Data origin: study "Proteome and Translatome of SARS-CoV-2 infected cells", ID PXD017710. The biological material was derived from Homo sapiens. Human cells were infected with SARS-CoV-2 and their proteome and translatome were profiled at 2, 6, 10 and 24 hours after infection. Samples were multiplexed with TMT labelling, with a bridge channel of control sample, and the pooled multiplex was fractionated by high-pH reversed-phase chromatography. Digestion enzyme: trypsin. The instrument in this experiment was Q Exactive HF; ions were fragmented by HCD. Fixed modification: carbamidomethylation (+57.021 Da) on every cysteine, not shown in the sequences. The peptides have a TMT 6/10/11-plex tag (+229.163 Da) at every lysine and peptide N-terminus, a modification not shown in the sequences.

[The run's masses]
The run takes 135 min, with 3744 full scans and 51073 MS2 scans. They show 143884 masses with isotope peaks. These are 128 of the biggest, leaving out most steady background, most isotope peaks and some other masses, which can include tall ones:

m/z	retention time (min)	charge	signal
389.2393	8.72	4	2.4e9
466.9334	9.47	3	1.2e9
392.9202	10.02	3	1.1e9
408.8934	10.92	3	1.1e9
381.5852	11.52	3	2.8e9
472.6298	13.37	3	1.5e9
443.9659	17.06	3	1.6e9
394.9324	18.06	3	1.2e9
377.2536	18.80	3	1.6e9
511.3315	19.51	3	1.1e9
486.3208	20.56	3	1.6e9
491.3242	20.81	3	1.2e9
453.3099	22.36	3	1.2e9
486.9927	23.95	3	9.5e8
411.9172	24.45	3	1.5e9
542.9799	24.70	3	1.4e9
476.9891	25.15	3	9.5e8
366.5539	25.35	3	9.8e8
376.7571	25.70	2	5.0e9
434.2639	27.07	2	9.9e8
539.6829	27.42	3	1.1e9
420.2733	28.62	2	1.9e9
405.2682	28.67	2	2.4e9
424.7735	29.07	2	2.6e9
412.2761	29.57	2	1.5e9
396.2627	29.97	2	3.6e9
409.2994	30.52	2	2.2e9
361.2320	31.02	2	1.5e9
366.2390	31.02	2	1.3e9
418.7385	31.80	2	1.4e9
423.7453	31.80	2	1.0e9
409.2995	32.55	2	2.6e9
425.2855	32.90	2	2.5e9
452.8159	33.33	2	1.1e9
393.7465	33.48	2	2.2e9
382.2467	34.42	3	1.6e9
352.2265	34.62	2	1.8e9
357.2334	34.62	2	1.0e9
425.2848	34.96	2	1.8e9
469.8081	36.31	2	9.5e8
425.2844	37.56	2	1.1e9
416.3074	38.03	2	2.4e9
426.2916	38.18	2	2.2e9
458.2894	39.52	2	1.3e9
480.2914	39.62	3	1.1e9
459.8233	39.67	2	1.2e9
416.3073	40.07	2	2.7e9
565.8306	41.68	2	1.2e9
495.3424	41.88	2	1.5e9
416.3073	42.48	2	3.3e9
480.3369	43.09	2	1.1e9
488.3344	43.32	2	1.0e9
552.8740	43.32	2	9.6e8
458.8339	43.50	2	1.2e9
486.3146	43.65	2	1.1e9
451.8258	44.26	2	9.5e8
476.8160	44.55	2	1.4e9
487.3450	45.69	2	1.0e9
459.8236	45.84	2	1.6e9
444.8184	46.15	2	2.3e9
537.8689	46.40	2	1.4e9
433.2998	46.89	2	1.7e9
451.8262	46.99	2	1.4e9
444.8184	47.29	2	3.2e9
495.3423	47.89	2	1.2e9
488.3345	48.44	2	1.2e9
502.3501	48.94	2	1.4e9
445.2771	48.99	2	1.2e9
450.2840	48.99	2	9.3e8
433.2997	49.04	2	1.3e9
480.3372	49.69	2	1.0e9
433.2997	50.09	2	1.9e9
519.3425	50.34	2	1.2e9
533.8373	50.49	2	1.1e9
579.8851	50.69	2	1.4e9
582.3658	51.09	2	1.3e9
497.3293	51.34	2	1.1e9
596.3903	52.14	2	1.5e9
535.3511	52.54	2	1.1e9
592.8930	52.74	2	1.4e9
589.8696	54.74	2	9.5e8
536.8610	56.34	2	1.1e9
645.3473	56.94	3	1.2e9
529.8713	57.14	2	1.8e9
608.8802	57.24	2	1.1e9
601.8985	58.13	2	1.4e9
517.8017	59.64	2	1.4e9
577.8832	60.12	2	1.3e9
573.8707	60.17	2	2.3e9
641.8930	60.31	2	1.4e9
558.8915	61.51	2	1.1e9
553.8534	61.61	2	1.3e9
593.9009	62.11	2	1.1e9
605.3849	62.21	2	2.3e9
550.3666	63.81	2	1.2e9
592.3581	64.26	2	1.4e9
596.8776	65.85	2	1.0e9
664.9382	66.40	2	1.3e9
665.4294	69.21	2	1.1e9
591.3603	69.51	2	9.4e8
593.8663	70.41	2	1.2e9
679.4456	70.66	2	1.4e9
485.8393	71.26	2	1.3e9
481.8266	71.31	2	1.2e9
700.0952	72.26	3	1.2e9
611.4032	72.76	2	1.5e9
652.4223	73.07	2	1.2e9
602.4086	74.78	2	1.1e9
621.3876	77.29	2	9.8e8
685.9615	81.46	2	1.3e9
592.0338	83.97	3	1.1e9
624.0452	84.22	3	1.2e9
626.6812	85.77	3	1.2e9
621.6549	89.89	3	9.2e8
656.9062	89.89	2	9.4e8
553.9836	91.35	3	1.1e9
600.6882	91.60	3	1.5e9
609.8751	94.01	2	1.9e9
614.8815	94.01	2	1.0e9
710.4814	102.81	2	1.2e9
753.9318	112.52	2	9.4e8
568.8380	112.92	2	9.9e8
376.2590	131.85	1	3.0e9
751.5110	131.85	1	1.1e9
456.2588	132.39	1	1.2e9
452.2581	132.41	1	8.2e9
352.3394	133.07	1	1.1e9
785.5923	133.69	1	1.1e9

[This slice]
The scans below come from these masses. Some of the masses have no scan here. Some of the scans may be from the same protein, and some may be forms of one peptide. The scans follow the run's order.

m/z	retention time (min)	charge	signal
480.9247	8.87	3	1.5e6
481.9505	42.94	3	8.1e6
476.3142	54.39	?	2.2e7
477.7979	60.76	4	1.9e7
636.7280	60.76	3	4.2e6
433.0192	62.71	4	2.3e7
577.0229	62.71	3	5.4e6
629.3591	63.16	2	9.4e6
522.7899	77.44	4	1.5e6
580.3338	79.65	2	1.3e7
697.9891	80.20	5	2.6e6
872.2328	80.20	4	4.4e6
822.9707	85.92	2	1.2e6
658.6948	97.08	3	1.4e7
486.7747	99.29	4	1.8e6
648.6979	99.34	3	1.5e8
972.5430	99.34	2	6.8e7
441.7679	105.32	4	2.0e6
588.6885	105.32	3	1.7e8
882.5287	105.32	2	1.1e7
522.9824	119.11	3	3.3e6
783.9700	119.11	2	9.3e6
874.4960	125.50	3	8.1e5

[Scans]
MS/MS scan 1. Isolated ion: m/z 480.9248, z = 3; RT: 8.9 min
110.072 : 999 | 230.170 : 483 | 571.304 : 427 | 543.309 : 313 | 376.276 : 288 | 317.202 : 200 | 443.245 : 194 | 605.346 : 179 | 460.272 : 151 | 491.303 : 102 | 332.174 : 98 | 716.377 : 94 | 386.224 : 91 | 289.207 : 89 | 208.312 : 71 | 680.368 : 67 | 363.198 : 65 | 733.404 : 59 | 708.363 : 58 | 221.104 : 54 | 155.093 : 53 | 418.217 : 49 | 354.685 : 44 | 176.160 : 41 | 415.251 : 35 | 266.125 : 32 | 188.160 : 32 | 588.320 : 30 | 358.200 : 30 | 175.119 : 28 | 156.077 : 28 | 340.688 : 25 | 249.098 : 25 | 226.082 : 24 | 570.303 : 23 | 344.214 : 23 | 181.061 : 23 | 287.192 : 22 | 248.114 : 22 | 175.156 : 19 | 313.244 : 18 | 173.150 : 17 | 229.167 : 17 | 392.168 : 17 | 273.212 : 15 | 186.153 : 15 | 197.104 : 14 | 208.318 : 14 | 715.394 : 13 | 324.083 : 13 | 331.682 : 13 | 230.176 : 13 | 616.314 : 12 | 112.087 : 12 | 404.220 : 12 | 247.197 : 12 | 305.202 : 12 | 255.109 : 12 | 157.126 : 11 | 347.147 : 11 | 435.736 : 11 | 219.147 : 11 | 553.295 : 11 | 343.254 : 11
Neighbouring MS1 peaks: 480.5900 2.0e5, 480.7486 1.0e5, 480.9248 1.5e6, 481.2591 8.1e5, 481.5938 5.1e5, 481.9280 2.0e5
Sequences that fit:
* SS(-h2o)GQHQNDK (confidence 85%)
* something else (confidence 15%)
Interpreted peaks: 376.276 [y(1)], 491.303 [y(2)], 605.346 [y(3)], 733.404 [y(4)], 435.736 [y(5)^2], 317.202 [b(1)], 386.224 [b(2)], 443.245 [b(3)], 571.304 [b(4)], 708.363 [b(5)], 354.685 [b(5)^2], 588.320 [y(3)-NH3], 715.394 [y(4)-H2O], 716.377 [y(4)-NH3], 358.200 [y(4)-H2O^2], 553.295 [b(4)-H2O], 289.207 [a(1)], 415.251 [a(3)], 543.309 [a(4)], 680.368 [a(5)], 255.109 [internal S(-h2o)GQ], 266.125 [internal QH], 392.168 [internal S(-h2o)GQH], 110.072 [imm H], 230.170 [intact tag]

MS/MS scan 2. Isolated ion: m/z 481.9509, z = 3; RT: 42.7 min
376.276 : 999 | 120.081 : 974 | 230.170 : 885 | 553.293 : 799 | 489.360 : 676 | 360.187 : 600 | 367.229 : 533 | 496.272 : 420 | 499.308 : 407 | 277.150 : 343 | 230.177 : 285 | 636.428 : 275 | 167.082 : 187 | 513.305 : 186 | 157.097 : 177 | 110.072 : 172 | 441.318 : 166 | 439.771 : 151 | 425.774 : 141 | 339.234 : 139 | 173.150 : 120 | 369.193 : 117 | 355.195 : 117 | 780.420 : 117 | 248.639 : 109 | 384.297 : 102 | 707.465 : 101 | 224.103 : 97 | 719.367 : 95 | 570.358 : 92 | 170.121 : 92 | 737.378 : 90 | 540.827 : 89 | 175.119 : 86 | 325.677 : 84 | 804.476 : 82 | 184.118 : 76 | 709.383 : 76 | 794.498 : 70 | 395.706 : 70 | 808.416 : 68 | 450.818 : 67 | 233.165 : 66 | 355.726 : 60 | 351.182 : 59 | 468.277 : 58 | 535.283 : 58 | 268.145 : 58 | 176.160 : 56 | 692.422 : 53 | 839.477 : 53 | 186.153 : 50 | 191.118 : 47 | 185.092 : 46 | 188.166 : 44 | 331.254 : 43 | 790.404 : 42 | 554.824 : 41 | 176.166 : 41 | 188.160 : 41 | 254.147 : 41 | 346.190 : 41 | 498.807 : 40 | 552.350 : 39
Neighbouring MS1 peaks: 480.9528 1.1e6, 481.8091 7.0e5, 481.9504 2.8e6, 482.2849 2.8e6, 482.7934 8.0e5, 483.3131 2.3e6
Sequences that fit:
* HEGPSAFLK (confidence 99%)
Interpreted peaks: 376.276 [y(1)], 489.360 [y(2)], 636.428 [y(3)], 707.465 [y(4)], 794.498 [y(5)], 367.229 [b(1)], 184.118 [b(1)^2], 496.272 [b(2)], 248.639 [b(2)^2], 553.293 [b(3)], 277.150 [b(3)^2], 325.677 [b(4)^2], 737.378 [b(5)], 369.193 [b(5)^2], 808.416 [b(6)], 535.283 [b(3)-H2O], 268.145 [b(3)-H2O^2], 719.367 [b(5)-H2O], 360.187 [b(5)-H2O^2], 790.404 [b(6)-H2O], 395.706 [b(6)-H2O^2], 339.234 [a(1)], 468.277 [a(2)], 709.383 [a(5)], 780.420 [a(6)], 157.097 [internal PS-CO], 167.082 [internal PS-H2O], 185.092 [internal PS], 110.072 [imm H], 120.081 [imm F], 230.170 [intact tag]

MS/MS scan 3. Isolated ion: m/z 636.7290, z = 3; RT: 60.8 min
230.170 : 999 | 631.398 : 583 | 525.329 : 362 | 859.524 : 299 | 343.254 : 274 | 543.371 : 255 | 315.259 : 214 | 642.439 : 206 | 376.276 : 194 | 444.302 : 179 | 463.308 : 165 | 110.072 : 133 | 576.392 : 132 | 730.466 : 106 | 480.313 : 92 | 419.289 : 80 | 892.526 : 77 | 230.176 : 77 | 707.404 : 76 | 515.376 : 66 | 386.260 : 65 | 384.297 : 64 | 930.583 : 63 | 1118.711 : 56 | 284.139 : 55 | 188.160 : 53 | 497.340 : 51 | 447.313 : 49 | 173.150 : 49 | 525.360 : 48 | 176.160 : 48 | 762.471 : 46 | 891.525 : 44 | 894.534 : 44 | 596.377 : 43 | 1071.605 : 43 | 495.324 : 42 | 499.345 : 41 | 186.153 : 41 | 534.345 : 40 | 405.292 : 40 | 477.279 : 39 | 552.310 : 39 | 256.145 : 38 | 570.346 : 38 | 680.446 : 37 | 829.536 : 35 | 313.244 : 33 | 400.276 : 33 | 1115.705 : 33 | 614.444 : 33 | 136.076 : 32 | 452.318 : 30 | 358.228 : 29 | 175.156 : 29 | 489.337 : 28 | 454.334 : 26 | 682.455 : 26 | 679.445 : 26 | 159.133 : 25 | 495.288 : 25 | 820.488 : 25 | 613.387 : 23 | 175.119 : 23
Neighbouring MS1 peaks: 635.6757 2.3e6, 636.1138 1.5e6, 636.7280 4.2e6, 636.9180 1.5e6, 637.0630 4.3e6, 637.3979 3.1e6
Sequences that fit:
* IHKPDPWLSK (confidence 99%)
Interpreted peaks: 376.276 [y(1)], 463.308 [y(2)], 576.392 [y(3)], 762.471 [y(4)], 859.524 [y(5)], 1071.605 [y(7)], 343.254 [b(1)], 480.313 [b(2)], 419.289 [b(3)^2], 525.329 [b(5)^2], 315.259 [a(1)], 452.318 [a(2)], 570.346 [internal KPD], 707.404 [internal HKPD], 110.072 [imm H], 230.170 [intact tag]
Probably mixed in: ITVVPSAK [z=2] - 444.302 [b(2)], 447.313 [y(2)], 534.345 [y(3)], 543.371 [b(3)], 631.398 [y(4)], 642.439 [b(4)], 730.466 [y(5)], 829.536 [y(6)], 930.583 [y(7)]

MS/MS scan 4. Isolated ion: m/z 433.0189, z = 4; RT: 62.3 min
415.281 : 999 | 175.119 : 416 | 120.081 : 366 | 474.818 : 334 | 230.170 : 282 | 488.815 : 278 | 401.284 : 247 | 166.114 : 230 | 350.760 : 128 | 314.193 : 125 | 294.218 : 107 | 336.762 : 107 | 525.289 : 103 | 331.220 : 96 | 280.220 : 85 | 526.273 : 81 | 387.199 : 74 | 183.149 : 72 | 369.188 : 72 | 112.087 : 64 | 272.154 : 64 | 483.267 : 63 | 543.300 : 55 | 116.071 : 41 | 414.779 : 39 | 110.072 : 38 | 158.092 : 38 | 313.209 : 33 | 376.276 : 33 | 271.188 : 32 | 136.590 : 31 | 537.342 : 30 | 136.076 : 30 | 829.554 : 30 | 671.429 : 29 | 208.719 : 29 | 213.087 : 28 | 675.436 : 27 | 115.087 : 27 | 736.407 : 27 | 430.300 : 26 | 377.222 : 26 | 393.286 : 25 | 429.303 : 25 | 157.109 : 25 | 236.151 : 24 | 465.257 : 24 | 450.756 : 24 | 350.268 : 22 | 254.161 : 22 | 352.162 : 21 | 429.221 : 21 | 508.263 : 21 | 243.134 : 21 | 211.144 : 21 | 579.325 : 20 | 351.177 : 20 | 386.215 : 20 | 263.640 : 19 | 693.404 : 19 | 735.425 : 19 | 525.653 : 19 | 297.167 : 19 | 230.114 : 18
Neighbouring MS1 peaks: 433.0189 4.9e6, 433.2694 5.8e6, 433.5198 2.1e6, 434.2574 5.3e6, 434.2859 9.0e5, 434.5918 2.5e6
Sequences that fit:
* KIEFPLPDRR (confidence 99%)
Interpreted peaks: 175.119 [y(1)], 331.220 [y(2)], 166.114 [y(2)^2], 543.300 [y(4)], 272.154 [y(4)^2], 377.222 [y(6)^2], 450.756 [y(7)^2], 294.218 [b(1)^2], 350.760 [b(2)^2], 829.554 [b(3)], 415.281 [b(3)^2], 488.815 [b(4)^2], 537.342 [b(5)^2], 157.109 [y(1)-H2O], 158.092 [y(1)-NH3], 313.209 [y(2)-H2O], 314.193 [y(2)-NH3], 429.221 [y(3)-NH3], 525.289 [y(4)-H2O], 526.273 [y(4)-NH3], 263.640 [y(4)-NH3^2], 735.425 [y(6)-H2O], 736.407 [y(6)-NH3], 183.149 [internal PL-CO], 211.144 [internal PL], 213.087 [internal PD], 243.134 [internal IE], 369.188 [internal PDR], 579.325 [internal PLPDR], 112.087 [imm R-NH3], 120.081 [imm F], 230.170 [intact tag]

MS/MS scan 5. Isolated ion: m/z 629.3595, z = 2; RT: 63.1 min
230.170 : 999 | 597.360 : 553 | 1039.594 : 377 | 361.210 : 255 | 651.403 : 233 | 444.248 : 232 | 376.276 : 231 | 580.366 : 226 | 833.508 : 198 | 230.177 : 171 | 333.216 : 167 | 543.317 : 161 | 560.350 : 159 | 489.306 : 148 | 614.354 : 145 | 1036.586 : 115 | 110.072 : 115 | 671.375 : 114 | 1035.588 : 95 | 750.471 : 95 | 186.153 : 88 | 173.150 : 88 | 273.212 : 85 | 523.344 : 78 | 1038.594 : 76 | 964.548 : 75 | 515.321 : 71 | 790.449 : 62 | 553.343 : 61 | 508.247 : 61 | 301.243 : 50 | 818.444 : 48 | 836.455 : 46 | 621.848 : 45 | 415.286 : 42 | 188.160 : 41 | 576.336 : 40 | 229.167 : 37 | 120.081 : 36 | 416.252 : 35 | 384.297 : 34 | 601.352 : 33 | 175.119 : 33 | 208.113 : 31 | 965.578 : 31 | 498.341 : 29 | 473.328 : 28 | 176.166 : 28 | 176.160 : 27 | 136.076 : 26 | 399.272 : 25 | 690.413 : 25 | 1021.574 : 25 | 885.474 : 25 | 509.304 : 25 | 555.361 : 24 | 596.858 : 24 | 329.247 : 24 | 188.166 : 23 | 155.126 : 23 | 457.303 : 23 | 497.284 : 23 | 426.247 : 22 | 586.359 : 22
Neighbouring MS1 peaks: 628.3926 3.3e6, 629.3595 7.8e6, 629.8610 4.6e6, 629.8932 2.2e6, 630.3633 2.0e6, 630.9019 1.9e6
Sequences that fit:
* MM(ox)VAGFK (confidence 98%)
Interpreted peaks: 376.276 [y(1)], 523.344 [y(2)], 580.366 [y(3)], 651.403 [y(4)], 750.471 [y(5)], 361.210 [b(1)], 508.247 [b(2)], 833.508 [y(6)-CH4SO], 444.248 [b(2)-CH4SO], 543.317 [b(3)-CH4SO], 614.354 [b(4)-CH4SO], 671.375 [b(5)-CH4SO], 818.444 [b(6)-CH4SO], 333.216 [a(1)], 597.360 [prec-CH4SO^2], 120.081 [imm F], 230.170 [intact tag]

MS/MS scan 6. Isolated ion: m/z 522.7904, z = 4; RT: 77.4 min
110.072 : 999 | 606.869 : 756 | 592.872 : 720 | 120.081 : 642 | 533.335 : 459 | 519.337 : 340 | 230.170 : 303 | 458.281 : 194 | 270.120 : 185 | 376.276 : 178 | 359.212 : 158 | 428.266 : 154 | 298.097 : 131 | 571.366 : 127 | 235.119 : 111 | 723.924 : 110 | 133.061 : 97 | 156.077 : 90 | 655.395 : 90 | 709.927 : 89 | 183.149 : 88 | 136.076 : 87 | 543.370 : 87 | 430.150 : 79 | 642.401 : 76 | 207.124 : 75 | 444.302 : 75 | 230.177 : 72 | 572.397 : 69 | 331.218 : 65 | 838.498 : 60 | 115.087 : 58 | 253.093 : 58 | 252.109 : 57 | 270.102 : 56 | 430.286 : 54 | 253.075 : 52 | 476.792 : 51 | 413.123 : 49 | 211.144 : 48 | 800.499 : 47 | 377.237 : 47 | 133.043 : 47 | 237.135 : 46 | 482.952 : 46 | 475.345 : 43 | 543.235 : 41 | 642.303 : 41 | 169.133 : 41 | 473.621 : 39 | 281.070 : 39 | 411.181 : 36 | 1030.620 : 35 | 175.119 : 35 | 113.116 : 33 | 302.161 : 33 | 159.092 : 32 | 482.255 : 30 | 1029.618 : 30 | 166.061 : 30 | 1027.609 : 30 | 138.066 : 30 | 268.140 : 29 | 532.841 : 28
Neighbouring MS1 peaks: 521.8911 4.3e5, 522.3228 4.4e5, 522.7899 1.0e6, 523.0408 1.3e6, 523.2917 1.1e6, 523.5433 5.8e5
Sequences that fit:
* EVLAGRPLFPHVLCHN (confidence 99%)
Interpreted peaks: 133.061 [y(1)], 270.120 [y(2)], 430.150 [y(3)], 543.235 [y(4)], 642.303 [y(5)], 359.212 [b(1)], 458.281 [b(2)], 571.366 [b(3)], 642.401 [b(4)], 428.266 [b(6)^2], 476.792 [b(7)^2], 533.335 [b(8)^2], 606.869 [b(9)^2], 655.395 [b(10)^2], 723.924 [b(11)^2], 482.952 [b(11)^3], 252.109 [y(2)-H2O], 253.093 [y(2)-NH3], 413.123 [y(3)-NH3], 838.498 [b(6)-NH3], 331.218 [a(1)], 430.286 [a(2)], 543.370 [a(3)], 183.149 [internal PL-CO], 207.124 [internal PH-CO], 211.144 [internal PL], 235.119 [internal PH], 237.135 [internal HV], 270.102 [internal CH-CO], 298.097 [internal CH], 411.181 [internal LCH], 110.072 [imm H], 120.081 [imm F], 133.043 [imm C(cam)], 230.170 [intact tag]

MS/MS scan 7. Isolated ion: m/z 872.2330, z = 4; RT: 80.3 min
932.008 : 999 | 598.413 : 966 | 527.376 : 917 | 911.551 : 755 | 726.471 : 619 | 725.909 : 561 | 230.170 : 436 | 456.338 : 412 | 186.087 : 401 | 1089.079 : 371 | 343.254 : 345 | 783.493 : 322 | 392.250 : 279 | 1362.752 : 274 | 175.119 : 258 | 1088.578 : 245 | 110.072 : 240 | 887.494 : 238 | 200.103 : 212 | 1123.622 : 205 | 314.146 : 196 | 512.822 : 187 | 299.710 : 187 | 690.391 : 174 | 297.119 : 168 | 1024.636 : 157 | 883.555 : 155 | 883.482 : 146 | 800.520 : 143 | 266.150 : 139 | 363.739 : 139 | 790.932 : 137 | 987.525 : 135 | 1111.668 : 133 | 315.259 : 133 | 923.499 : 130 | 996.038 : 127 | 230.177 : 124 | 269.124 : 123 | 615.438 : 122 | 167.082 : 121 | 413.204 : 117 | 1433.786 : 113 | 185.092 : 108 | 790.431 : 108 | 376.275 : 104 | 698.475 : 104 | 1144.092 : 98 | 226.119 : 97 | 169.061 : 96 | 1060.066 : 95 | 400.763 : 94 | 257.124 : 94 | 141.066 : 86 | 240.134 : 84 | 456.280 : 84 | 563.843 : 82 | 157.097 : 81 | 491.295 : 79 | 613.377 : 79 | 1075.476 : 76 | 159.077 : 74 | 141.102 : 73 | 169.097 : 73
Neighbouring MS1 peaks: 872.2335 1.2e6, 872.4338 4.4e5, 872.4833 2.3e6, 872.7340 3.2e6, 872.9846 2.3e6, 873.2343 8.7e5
Sequences that fit:
* ILAAQGQLSAQGGAQPSVEAPAAPRPTATQLTR (confidence 99%)
Interpreted peaks: 175.119 [y(1)], 887.494 [y(8)], 690.391 [y(13)^2], 725.909 [y(14)^2], 883.482 [y(17)^2], 932.008 [y(18)^2], 996.038 [y(19)^2], 1060.066 [y(21)^2], 1088.578 [y(22)^2], 343.254 [b(1)], 456.338 [b(2)], 527.376 [b(3)], 598.413 [b(4)], 726.471 [b(5)], 783.493 [b(6)], 911.551 [b(7)], 1024.636 [b(8)], 1111.668 [b(9)], 1123.622 [y(10)-NH3], 1362.752 [y(13)-NH3], 1433.786 [y(14)-NH3], 923.499 [y(18)-NH3^2], 987.525 [y(19)-NH3^2], 1144.092 [y(23)-NH3^2], 315.259 [a(1)], 698.475 [a(5)], 883.555 [a(7)], 141.066 [internal SA-H2O], 141.102 [internal AP-CO], 157.097 [internal PS-CO], 159.077 [internal SA], 167.082 [internal PS-H2O], 169.097 [internal AP], 185.092 [internal PS], 186.087 [internal QG], 200.103 [internal AQ], 226.119 [internal QP], 240.134 [internal APA], 257.124 [internal AQG], 314.146 [internal QGQ], 413.204 [internal PSVE], 230.170 [intact tag], 1089.079 [y(22)^2 isotope]

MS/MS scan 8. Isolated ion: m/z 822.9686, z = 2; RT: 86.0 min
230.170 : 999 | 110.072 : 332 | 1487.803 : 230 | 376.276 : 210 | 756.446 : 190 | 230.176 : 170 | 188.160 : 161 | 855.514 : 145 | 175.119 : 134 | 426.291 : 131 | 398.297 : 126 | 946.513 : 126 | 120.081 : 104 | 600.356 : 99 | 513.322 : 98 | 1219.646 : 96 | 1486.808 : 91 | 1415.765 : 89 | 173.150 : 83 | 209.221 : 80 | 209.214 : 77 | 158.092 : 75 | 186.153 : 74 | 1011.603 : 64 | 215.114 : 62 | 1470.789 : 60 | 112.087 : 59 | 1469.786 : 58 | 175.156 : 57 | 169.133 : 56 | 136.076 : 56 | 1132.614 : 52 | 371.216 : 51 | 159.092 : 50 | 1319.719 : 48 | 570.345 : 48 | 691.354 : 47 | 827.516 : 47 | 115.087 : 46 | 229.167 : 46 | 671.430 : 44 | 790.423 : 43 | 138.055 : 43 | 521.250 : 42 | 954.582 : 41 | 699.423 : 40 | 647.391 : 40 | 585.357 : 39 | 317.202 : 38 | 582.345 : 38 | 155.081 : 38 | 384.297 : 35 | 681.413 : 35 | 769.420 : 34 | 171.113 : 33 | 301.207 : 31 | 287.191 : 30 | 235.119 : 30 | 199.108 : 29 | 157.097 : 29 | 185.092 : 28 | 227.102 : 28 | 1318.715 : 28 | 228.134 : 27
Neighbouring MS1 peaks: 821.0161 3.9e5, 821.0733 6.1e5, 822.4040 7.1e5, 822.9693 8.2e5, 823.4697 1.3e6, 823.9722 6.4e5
Sequences that fit:
* PVSSVGVVGLGTMGR (confidence 99%)
Interpreted peaks: 175.119 [y(1)], 521.250 [y(5)], 691.354 [y(7)], 790.423 [y(8)], 946.513 [y(10)], 1132.614 [y(12)], 1219.646 [y(13)], 1318.715 [y(14)], 426.291 [b(2)], 513.322 [b(3)], 600.356 [b(4)], 699.423 [b(5)], 756.446 [b(6)], 855.514 [b(7)], 954.582 [b(8)], 1011.603 [b(9)], 158.092 [y(1)-NH3], 215.114 [y(2)-NH3], 582.345 [b(4)-H2O], 681.413 [b(5)-H2O], 398.297 [a(2)], 671.430 [a(5)], 827.516 [a(7)], 228.134 [internal GLG], 112.087 [imm R-NH3], 230.170 [intact tag]

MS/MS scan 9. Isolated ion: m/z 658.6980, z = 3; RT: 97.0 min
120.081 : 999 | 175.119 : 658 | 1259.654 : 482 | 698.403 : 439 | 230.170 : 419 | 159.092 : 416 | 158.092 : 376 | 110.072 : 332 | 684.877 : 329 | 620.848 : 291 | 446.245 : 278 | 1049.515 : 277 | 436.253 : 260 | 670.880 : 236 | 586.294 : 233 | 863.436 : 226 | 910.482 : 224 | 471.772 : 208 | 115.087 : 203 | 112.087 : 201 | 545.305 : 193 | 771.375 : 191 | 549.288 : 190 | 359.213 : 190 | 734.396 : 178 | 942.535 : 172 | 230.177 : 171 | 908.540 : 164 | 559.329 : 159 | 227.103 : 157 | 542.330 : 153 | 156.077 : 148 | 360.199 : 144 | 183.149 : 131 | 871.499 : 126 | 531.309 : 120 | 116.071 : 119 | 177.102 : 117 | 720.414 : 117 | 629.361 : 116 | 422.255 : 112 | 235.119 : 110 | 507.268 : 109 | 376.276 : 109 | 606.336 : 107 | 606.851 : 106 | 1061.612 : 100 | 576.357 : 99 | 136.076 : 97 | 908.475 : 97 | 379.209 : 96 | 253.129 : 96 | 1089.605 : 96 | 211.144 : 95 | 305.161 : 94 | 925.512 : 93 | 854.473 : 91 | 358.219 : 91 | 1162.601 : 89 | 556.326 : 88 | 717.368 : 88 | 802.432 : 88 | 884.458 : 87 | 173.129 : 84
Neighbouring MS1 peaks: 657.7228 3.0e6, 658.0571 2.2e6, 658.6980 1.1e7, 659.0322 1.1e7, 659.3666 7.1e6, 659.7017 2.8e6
Sequences that fit:
* ESLRPLWEQVQGFR (confidence 99%)
Interpreted peaks: 175.119 [y(1)], 379.209 [y(3)], 507.268 [y(4)], 606.336 [y(5)], 734.396 [y(6)], 863.436 [y(7)], 1049.515 [y(8)], 1162.601 [y(9)], 1259.654 [y(10)], 359.213 [b(1)], 446.245 [b(2)], 559.329 [b(3)], 358.219 [b(4)^2], 556.326 [b(7)^2], 620.848 [b(8)^2], 684.877 [b(9)^2], 158.092 [y(1)-NH3], 305.161 [y(2)-NH3], 717.368 [y(6)-NH3], 698.403 [b(4)-NH3], 908.540 [b(6)-NH3], 183.149 [internal PL-CO], 211.144 [internal PL], 112.087 [imm R-NH3], 120.081 [imm F], 159.092 [imm W], 230.170 [intact tag]

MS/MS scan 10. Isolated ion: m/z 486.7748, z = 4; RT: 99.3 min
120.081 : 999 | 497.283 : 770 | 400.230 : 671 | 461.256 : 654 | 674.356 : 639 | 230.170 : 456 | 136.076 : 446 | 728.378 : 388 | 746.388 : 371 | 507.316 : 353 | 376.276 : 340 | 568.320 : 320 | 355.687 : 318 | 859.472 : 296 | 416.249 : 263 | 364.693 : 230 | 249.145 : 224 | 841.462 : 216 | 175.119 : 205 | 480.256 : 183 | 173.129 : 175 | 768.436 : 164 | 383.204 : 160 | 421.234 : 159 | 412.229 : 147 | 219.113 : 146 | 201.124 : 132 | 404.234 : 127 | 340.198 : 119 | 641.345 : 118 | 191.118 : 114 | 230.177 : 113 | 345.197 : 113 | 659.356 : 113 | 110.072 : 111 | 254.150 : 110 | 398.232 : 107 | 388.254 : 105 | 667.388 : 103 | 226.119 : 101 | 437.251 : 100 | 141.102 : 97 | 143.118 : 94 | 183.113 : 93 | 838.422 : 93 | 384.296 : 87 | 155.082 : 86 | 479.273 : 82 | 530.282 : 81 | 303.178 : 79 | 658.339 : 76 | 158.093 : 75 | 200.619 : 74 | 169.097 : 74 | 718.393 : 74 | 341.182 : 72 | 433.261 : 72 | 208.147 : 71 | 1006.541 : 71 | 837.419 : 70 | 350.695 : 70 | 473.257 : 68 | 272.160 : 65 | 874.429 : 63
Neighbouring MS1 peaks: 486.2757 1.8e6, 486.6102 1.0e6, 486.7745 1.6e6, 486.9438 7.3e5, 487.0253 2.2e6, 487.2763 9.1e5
Sequences that fit:
* SSGPTSLFAVTVAPPGAR (confidence 99%)
Interpreted peaks: 175.119 [y(1)], 303.178 [y(3)], 400.230 [y(4)], 200.619 [y(4)^2], 497.283 [y(5)], 249.145 [y(5)^2], 568.320 [y(6)], 667.388 [y(7)], 768.436 [y(8)], 404.234 [b(2)], 461.256 [b(3)], 659.356 [b(5)], 746.388 [b(6)], 859.472 [b(7)], 1006.541 [b(8)], 158.093 [y(1)-NH3], 383.204 [y(4)-NH3], 480.256 [y(5)-NH3], 641.345 [b(5)-H2O], 728.378 [b(6)-H2O], 841.462 [b(7)-H2O], 433.261 [a(3)], 718.393 [a(6)], 141.102 [internal AP-CO], 155.082 [internal GP], 169.097 [internal AP], 173.129 [internal SL-CO], 183.113 [internal SL-H2O], 191.118 [internal FA-CO], 201.124 [internal SL], 219.113 [internal FA], 226.119 [internal PGA], 254.150 [internal AVT-H2O], 272.160 [internal AVT], 120.081 [imm F], 230.170 [intact tag]

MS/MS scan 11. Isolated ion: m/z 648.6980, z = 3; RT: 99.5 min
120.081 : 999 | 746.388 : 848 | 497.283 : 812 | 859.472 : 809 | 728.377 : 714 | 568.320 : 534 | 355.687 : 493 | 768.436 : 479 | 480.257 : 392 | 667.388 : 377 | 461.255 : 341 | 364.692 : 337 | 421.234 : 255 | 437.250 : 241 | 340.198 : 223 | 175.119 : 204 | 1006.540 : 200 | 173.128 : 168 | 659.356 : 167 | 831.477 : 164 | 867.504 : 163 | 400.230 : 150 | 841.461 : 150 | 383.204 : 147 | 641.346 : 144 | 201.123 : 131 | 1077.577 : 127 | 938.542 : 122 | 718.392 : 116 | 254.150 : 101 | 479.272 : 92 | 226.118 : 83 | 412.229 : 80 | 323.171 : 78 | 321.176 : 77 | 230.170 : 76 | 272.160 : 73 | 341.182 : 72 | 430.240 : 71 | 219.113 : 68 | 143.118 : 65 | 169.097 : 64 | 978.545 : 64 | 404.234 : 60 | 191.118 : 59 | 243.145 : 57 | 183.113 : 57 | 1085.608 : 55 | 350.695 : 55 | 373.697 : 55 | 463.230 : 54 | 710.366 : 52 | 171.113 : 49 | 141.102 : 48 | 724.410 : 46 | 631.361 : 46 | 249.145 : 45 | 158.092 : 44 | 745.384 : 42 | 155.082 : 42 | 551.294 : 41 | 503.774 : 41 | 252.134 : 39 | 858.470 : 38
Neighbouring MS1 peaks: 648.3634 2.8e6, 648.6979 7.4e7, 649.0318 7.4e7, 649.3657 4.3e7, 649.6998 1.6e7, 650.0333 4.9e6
The same neutral mass as scan 10, at another charge and at about the same time. The peaks in common include scan 10's b(8), y(1), y(4), y(5), y(5)^2, y(6), y(7) and y(8).
Sequences that fit:
* SSGPTSLFAVTVAPPGAR (confidence 99%)
Interpreted peaks: 175.119 [y(1)], 400.230 [y(4)], 497.283 [y(5)], 249.145 [y(5)^2], 568.320 [y(6)], 667.388 [y(7)], 768.436 [y(8)], 867.504 [y(9)], 938.542 [y(10)], 1085.608 [y(11)], 404.234 [b(2)], 461.255 [b(3)], 659.356 [b(5)], 746.388 [b(6)], 859.472 [b(7)], 1006.540 [b(8)], 1077.577 [b(9)], 158.092 [y(1)-NH3], 383.204 [y(4)-NH3], 480.257 [y(5)-NH3], 551.294 [y(6)-NH3], 641.346 [b(5)-H2O], 728.377 [b(6)-H2O], 841.461 [b(7)-H2O], 631.361 [a(5)], 718.392 [a(6)], 831.477 [a(7)], 978.545 [a(8)], 141.102 [internal AP-CO], 143.118 [internal AV-CO], 155.082 [internal GP], 169.097 [internal AP], 171.113 [internal AV], 173.128 [internal SL-CO], 183.113 [internal SL-H2O], 191.118 [internal FA-CO], 201.123 [internal SL], 219.113 [internal FA], 226.118 [internal PGA], 252.134 [internal PPG], 254.150 [internal AVT-H2O], 272.160 [internal AVT], 323.171 [internal APPG], 120.081 [imm F], 230.170 [intact tag]

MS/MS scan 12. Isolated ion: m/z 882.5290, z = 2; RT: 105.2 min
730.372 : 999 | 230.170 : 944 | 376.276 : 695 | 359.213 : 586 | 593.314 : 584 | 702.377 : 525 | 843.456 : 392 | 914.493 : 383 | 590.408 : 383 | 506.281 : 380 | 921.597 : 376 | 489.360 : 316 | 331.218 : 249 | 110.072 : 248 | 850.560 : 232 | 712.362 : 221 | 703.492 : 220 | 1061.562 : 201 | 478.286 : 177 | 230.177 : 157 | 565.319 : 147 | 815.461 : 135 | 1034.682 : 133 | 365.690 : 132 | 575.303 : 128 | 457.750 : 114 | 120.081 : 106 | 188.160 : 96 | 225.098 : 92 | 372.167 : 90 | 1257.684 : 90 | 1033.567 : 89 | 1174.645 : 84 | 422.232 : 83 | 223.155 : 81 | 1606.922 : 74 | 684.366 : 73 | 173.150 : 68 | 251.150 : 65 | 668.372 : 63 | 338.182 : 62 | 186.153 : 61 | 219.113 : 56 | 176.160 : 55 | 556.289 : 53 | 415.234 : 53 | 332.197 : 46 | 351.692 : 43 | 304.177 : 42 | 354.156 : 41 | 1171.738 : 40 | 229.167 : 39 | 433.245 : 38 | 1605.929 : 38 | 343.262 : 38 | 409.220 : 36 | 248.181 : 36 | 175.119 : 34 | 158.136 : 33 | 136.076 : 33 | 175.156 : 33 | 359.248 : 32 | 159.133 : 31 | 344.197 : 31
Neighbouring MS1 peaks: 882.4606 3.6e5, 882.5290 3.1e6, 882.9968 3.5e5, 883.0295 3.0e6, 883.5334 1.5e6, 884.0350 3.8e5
Sequences that fit:
* EFSHIAFLTIK (confidence 99%)
Interpreted peaks: 376.276 [y(1)], 489.360 [y(2)], 590.408 [y(3)], 703.492 [y(4)], 850.560 [y(5)], 921.597 [y(6)], 1034.682 [y(7)], 1171.738 [y(8)], 359.213 [b(1)], 506.281 [b(2)], 593.314 [b(3)], 730.372 [b(4)], 843.456 [b(5)], 422.232 [b(5)^2], 914.493 [b(6)], 457.750 [b(6)^2], 1061.562 [b(7)], 1174.645 [b(8)], 359.248 [y(1)-NH3], 575.303 [b(3)-H2O], 712.362 [b(4)-H2O], 1257.684 [b(9)-H2O], 331.218 [a(1)], 478.286 [a(2)], 565.319 [a(3)], 702.377 [a(4)], 815.461 [a(5)], 1033.567 [a(7)], 219.113 [internal AF], 223.155 [internal HI-CO], 225.098 [internal SH], 251.150 [internal HI], 332.197 [internal IAF], 338.182 [internal SHI], 354.156 [internal FSH-H2O], 372.167 [internal FSH], 409.220 [internal SHIA], 433.245 [internal AFLT], 110.072 [imm H], 120.081 [imm F], 230.170 [intact tag]

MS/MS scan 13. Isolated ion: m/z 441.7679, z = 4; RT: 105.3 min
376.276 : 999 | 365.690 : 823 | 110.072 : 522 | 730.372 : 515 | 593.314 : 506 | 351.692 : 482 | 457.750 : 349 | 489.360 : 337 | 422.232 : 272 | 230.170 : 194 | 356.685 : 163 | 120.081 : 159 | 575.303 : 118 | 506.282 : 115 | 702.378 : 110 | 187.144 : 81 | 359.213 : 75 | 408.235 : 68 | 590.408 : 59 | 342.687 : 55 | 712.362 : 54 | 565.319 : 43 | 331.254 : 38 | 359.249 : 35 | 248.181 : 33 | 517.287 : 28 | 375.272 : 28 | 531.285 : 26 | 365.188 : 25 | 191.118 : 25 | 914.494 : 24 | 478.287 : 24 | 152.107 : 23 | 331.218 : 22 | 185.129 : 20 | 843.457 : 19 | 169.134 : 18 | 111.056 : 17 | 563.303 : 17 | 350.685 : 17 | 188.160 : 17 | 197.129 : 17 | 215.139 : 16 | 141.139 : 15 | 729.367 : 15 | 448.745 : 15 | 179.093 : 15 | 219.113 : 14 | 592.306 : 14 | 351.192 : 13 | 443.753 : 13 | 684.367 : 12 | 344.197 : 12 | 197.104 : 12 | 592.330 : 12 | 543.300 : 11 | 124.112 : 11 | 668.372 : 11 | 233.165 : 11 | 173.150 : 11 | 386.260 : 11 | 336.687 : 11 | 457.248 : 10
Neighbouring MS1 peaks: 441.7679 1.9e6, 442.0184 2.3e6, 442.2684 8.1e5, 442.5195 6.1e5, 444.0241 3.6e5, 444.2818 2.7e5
The same neutral mass as scan 12, in a different charge state and at about the same time. Recurring here: that scan's b(4), b(5), b(5)^2, b(6), b(6)^2, y(1), y(2) and y(3).
Sequences that fit:
* EFSHIAFLTIK (confidence 99%)
Interpreted peaks: 376.276 [y(1)], 489.360 [y(2)], 590.408 [y(3)], 359.213 [b(1)], 506.282 [b(2)], 593.314 [b(3)], 730.372 [b(4)], 365.690 [b(4)^2], 843.457 [b(5)], 422.232 [b(5)^2], 914.494 [b(6)], 457.750 [b(6)^2], 531.285 [b(7)^2], 359.249 [y(1)-NH3], 575.303 [b(3)-H2O], 712.362 [b(4)-H2O], 356.685 [b(4)-H2O^2], 448.745 [b(6)-H2O^2], 331.218 [a(1)], 478.287 [a(2)], 565.319 [a(3)], 702.378 [a(4)], 185.129 [internal IA], 187.144 [internal LT-CO], 191.118 [internal AF-CO], 197.129 [internal LT-H2O], 215.139 [internal LT], 219.113 [internal AF], 110.072 [imm H], 120.081 [imm F], 230.170 [intact tag]

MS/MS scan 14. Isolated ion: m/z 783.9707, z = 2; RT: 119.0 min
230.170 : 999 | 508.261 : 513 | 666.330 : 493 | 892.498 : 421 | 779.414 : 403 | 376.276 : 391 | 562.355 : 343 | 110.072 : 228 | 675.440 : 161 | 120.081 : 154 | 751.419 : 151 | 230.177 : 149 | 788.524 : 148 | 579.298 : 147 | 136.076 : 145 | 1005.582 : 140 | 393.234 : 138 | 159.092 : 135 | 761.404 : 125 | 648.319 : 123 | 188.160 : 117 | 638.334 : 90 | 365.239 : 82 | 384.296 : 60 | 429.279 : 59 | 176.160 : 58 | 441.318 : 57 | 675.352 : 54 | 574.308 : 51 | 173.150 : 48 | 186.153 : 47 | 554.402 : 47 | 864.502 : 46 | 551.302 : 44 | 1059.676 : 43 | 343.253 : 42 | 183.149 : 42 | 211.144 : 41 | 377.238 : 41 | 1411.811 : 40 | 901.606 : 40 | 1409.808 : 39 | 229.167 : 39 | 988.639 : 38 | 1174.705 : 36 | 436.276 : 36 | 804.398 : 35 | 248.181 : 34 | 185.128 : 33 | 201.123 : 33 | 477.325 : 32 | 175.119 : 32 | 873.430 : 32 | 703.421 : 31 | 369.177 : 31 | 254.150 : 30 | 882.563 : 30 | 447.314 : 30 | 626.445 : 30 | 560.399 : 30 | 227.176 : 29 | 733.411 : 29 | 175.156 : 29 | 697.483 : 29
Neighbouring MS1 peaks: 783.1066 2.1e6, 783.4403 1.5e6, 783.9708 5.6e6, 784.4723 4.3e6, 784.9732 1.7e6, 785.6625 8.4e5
Sequences that fit:
* YDASILLWK (confidence 99%)
Interpreted peaks: 376.276 [y(1)], 562.355 [y(2)], 675.440 [y(3)], 788.524 [y(4)], 901.606 [y(5)], 988.639 [y(6)], 1059.676 [y(7)], 1174.705 [y(8)], 393.234 [b(1)], 508.261 [b(2)], 579.298 [b(3)], 666.330 [b(4)], 779.414 [b(5)], 892.498 [b(6)], 1005.582 [b(7)], 648.319 [b(4)-H2O], 761.404 [b(5)-H2O], 365.239 [a(1)], 551.302 [a(3)], 638.334 [a(4)], 751.419 [a(5)], 864.502 [a(6)], 201.123 [internal SI], 227.176 [internal IL], 136.076 [imm Y], 159.092 [imm W], 230.170 [intact tag]

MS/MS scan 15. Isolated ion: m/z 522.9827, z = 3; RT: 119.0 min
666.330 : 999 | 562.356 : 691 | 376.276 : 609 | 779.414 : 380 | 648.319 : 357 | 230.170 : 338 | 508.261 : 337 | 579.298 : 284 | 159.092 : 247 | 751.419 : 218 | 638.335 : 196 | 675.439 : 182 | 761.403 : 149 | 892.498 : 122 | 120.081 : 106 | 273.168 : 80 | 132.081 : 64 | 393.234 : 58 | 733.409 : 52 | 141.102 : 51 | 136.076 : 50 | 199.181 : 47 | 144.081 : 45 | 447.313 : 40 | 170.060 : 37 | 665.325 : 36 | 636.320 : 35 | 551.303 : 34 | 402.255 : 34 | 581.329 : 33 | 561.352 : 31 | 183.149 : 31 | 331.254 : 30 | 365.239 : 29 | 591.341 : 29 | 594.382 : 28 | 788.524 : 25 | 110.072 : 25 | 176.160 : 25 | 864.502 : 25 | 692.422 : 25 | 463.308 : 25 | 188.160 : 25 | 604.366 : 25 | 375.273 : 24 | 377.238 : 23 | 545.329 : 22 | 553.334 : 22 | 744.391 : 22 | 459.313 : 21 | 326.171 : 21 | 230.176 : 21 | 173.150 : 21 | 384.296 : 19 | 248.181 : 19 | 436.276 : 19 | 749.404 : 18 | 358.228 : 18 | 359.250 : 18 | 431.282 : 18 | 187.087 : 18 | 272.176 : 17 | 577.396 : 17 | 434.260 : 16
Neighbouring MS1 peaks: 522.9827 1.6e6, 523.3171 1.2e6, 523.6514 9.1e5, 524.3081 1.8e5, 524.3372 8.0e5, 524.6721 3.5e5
Same neutral mass as scan 14, at another charge and at about the same time. Shared peaks include that scan's b(3), b(4), b(5), b(6), y(1), y(2), y(3) and y(4).
Sequences that fit:
* YDASILLWK (confidence 99%)
Interpreted peaks: 376.276 [y(1)], 562.356 [y(2)], 675.439 [y(3)], 788.524 [y(4)], 393.234 [b(1)], 508.261 [b(2)], 579.298 [b(3)], 666.330 [b(4)], 779.414 [b(5)], 892.498 [b(6)], 359.250 [y(1)-NH3], 545.329 [y(2)-NH3], 273.168 [y(2)-NH3^2], 648.319 [b(4)-H2O], 761.403 [b(5)-H2O], 365.239 [a(1)], 551.303 [a(3)], 638.335 [a(4)], 751.419 [a(5)], 864.502 [a(6)], 136.076 [imm Y], 159.092 [imm W], 230.170 [intact tag]

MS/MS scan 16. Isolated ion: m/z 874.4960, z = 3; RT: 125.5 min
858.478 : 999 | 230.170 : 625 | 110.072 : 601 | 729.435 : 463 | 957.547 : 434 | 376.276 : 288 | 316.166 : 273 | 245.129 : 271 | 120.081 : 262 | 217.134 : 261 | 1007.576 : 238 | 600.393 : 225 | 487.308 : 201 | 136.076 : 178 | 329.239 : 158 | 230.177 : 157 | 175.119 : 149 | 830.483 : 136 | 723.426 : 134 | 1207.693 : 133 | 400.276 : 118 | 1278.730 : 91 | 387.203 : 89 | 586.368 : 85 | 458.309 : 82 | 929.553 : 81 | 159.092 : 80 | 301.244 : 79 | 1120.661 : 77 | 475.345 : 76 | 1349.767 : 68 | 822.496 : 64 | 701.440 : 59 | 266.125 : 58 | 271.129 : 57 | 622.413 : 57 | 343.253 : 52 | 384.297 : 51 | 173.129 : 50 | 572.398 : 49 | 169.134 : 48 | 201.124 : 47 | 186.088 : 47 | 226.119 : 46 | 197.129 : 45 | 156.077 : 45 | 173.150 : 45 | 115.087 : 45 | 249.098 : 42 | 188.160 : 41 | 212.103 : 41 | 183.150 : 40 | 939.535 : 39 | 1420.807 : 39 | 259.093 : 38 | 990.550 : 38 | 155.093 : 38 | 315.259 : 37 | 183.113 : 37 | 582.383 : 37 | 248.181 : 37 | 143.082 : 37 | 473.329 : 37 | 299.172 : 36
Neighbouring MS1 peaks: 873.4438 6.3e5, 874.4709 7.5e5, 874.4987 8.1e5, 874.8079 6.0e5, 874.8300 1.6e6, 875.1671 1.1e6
Sequences that fit:
* VASLEEVPFAAASIGQVHQGLLR (confidence 99%)
Interpreted peaks: 175.119 [y(1)], 458.309 [y(4)], 586.368 [y(5)], 723.426 [y(6)], 822.496 [y(7)], 1007.576 [y(9)], 1120.661 [y(10)], 1207.693 [y(11)], 1278.730 [y(12)], 1349.767 [y(13)], 1420.807 [y(14)], 329.239 [b(1)], 400.276 [b(2)], 487.308 [b(3)], 600.393 [b(4)], 729.435 [b(5)], 858.478 [b(6)], 957.547 [b(7)], 990.550 [y(9)-NH3], 582.383 [b(4)-H2O], 939.535 [b(7)-H2O], 301.244 [a(1)], 572.398 [a(4)], 701.440 [a(5)], 830.483 [a(6)], 929.553 [a(7)], 115.087 [internal AA-CO], 143.082 [internal AA], 169.134 [internal VP-CO], 173.129 [internal SL-CO], 183.113 [internal SL-H2O], 186.088 [internal GQ], 197.129 [internal VP], 201.124 [internal SL], 217.134 [internal PF-CO], 245.129 [internal PF], 259.093 [internal EE], 266.125 [internal HQ], 299.172 [internal IGQ], 316.166 [internal PFA], 387.203 [internal PFAA], 110.072 [imm H], 120.081 [imm F], 230.170 [intact tag]

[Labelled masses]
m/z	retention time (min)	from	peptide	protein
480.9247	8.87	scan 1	SS(-h2o)GQHQNDK	BSG
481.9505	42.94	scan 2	HEGPSAFLK	SLC25A22
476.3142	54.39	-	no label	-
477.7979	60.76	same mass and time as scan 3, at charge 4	IHKPDPWLSK	EHHADH
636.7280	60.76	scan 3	IHKPDPWLSK	EHHADH
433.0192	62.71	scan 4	KIEFPLPDRR	PSMC4
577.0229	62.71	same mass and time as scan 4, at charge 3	KIEFPLPDRR	PSMC4
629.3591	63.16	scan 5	MM(ox)VAGFK	HNRNPU
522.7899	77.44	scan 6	EVLAGRPLFPHVLCHN	HNRNPU
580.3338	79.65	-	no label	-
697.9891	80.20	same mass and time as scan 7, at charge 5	ILAAQGQLSAQGGAQPSVEAPAAPRPTATQLTR	SLC25A22
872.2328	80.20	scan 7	ILAAQGQLSAQGGAQPSVEAPAAPRPTATQLTR	SLC25A22
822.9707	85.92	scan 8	PVSSVGVVGLGTMGR	EHHADH
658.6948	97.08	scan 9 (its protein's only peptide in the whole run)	ESLRPLWEQVQGFR	PPT2 (rests on one peptide)
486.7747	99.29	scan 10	SSGPTSLFAVTVAPPGAR	HNRNPU
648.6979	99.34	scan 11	SSGPTSLFAVTVAPPGAR	HNRNPU
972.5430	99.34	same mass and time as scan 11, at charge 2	SSGPTSLFAVTVAPPGAR	HNRNPU
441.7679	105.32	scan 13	EFSHIAFLTIK	CTSA
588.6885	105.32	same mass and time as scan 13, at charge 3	EFSHIAFLTIK	CTSA
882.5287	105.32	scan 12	EFSHIAFLTIK	CTSA
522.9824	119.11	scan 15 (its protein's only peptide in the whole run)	YDASILLWK	MPZL2 (rests on one peptide)
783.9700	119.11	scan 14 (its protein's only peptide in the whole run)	YDASILLWK	MPZL2 (rests on one peptide)
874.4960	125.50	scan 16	VASLEEVPFAAASIGQVHQGLLR	COQ8B

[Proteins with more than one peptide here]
- Scans 2 and 7: 2 peptides of Mitochondrial glutamate carrier 1 (SLC25A22, Q9H936). These scans cover residues 143-175 and 278-286 of its 323 residues.
- Scans 3 and 8: 2 peptides of Peroxisomal bifunctional enzyme (EHHADH, Q08426). These scans cover residues 296-310 and 589-598 of its 723 residues.
- Scans 5, 6, 10 and 11: 3 peptides of Heterogeneous nuclear ribonucleoprotein U (HNRNPU, Q00839). These scans cover residues 187-204, 437-452 and 537-543 of its 825 residues.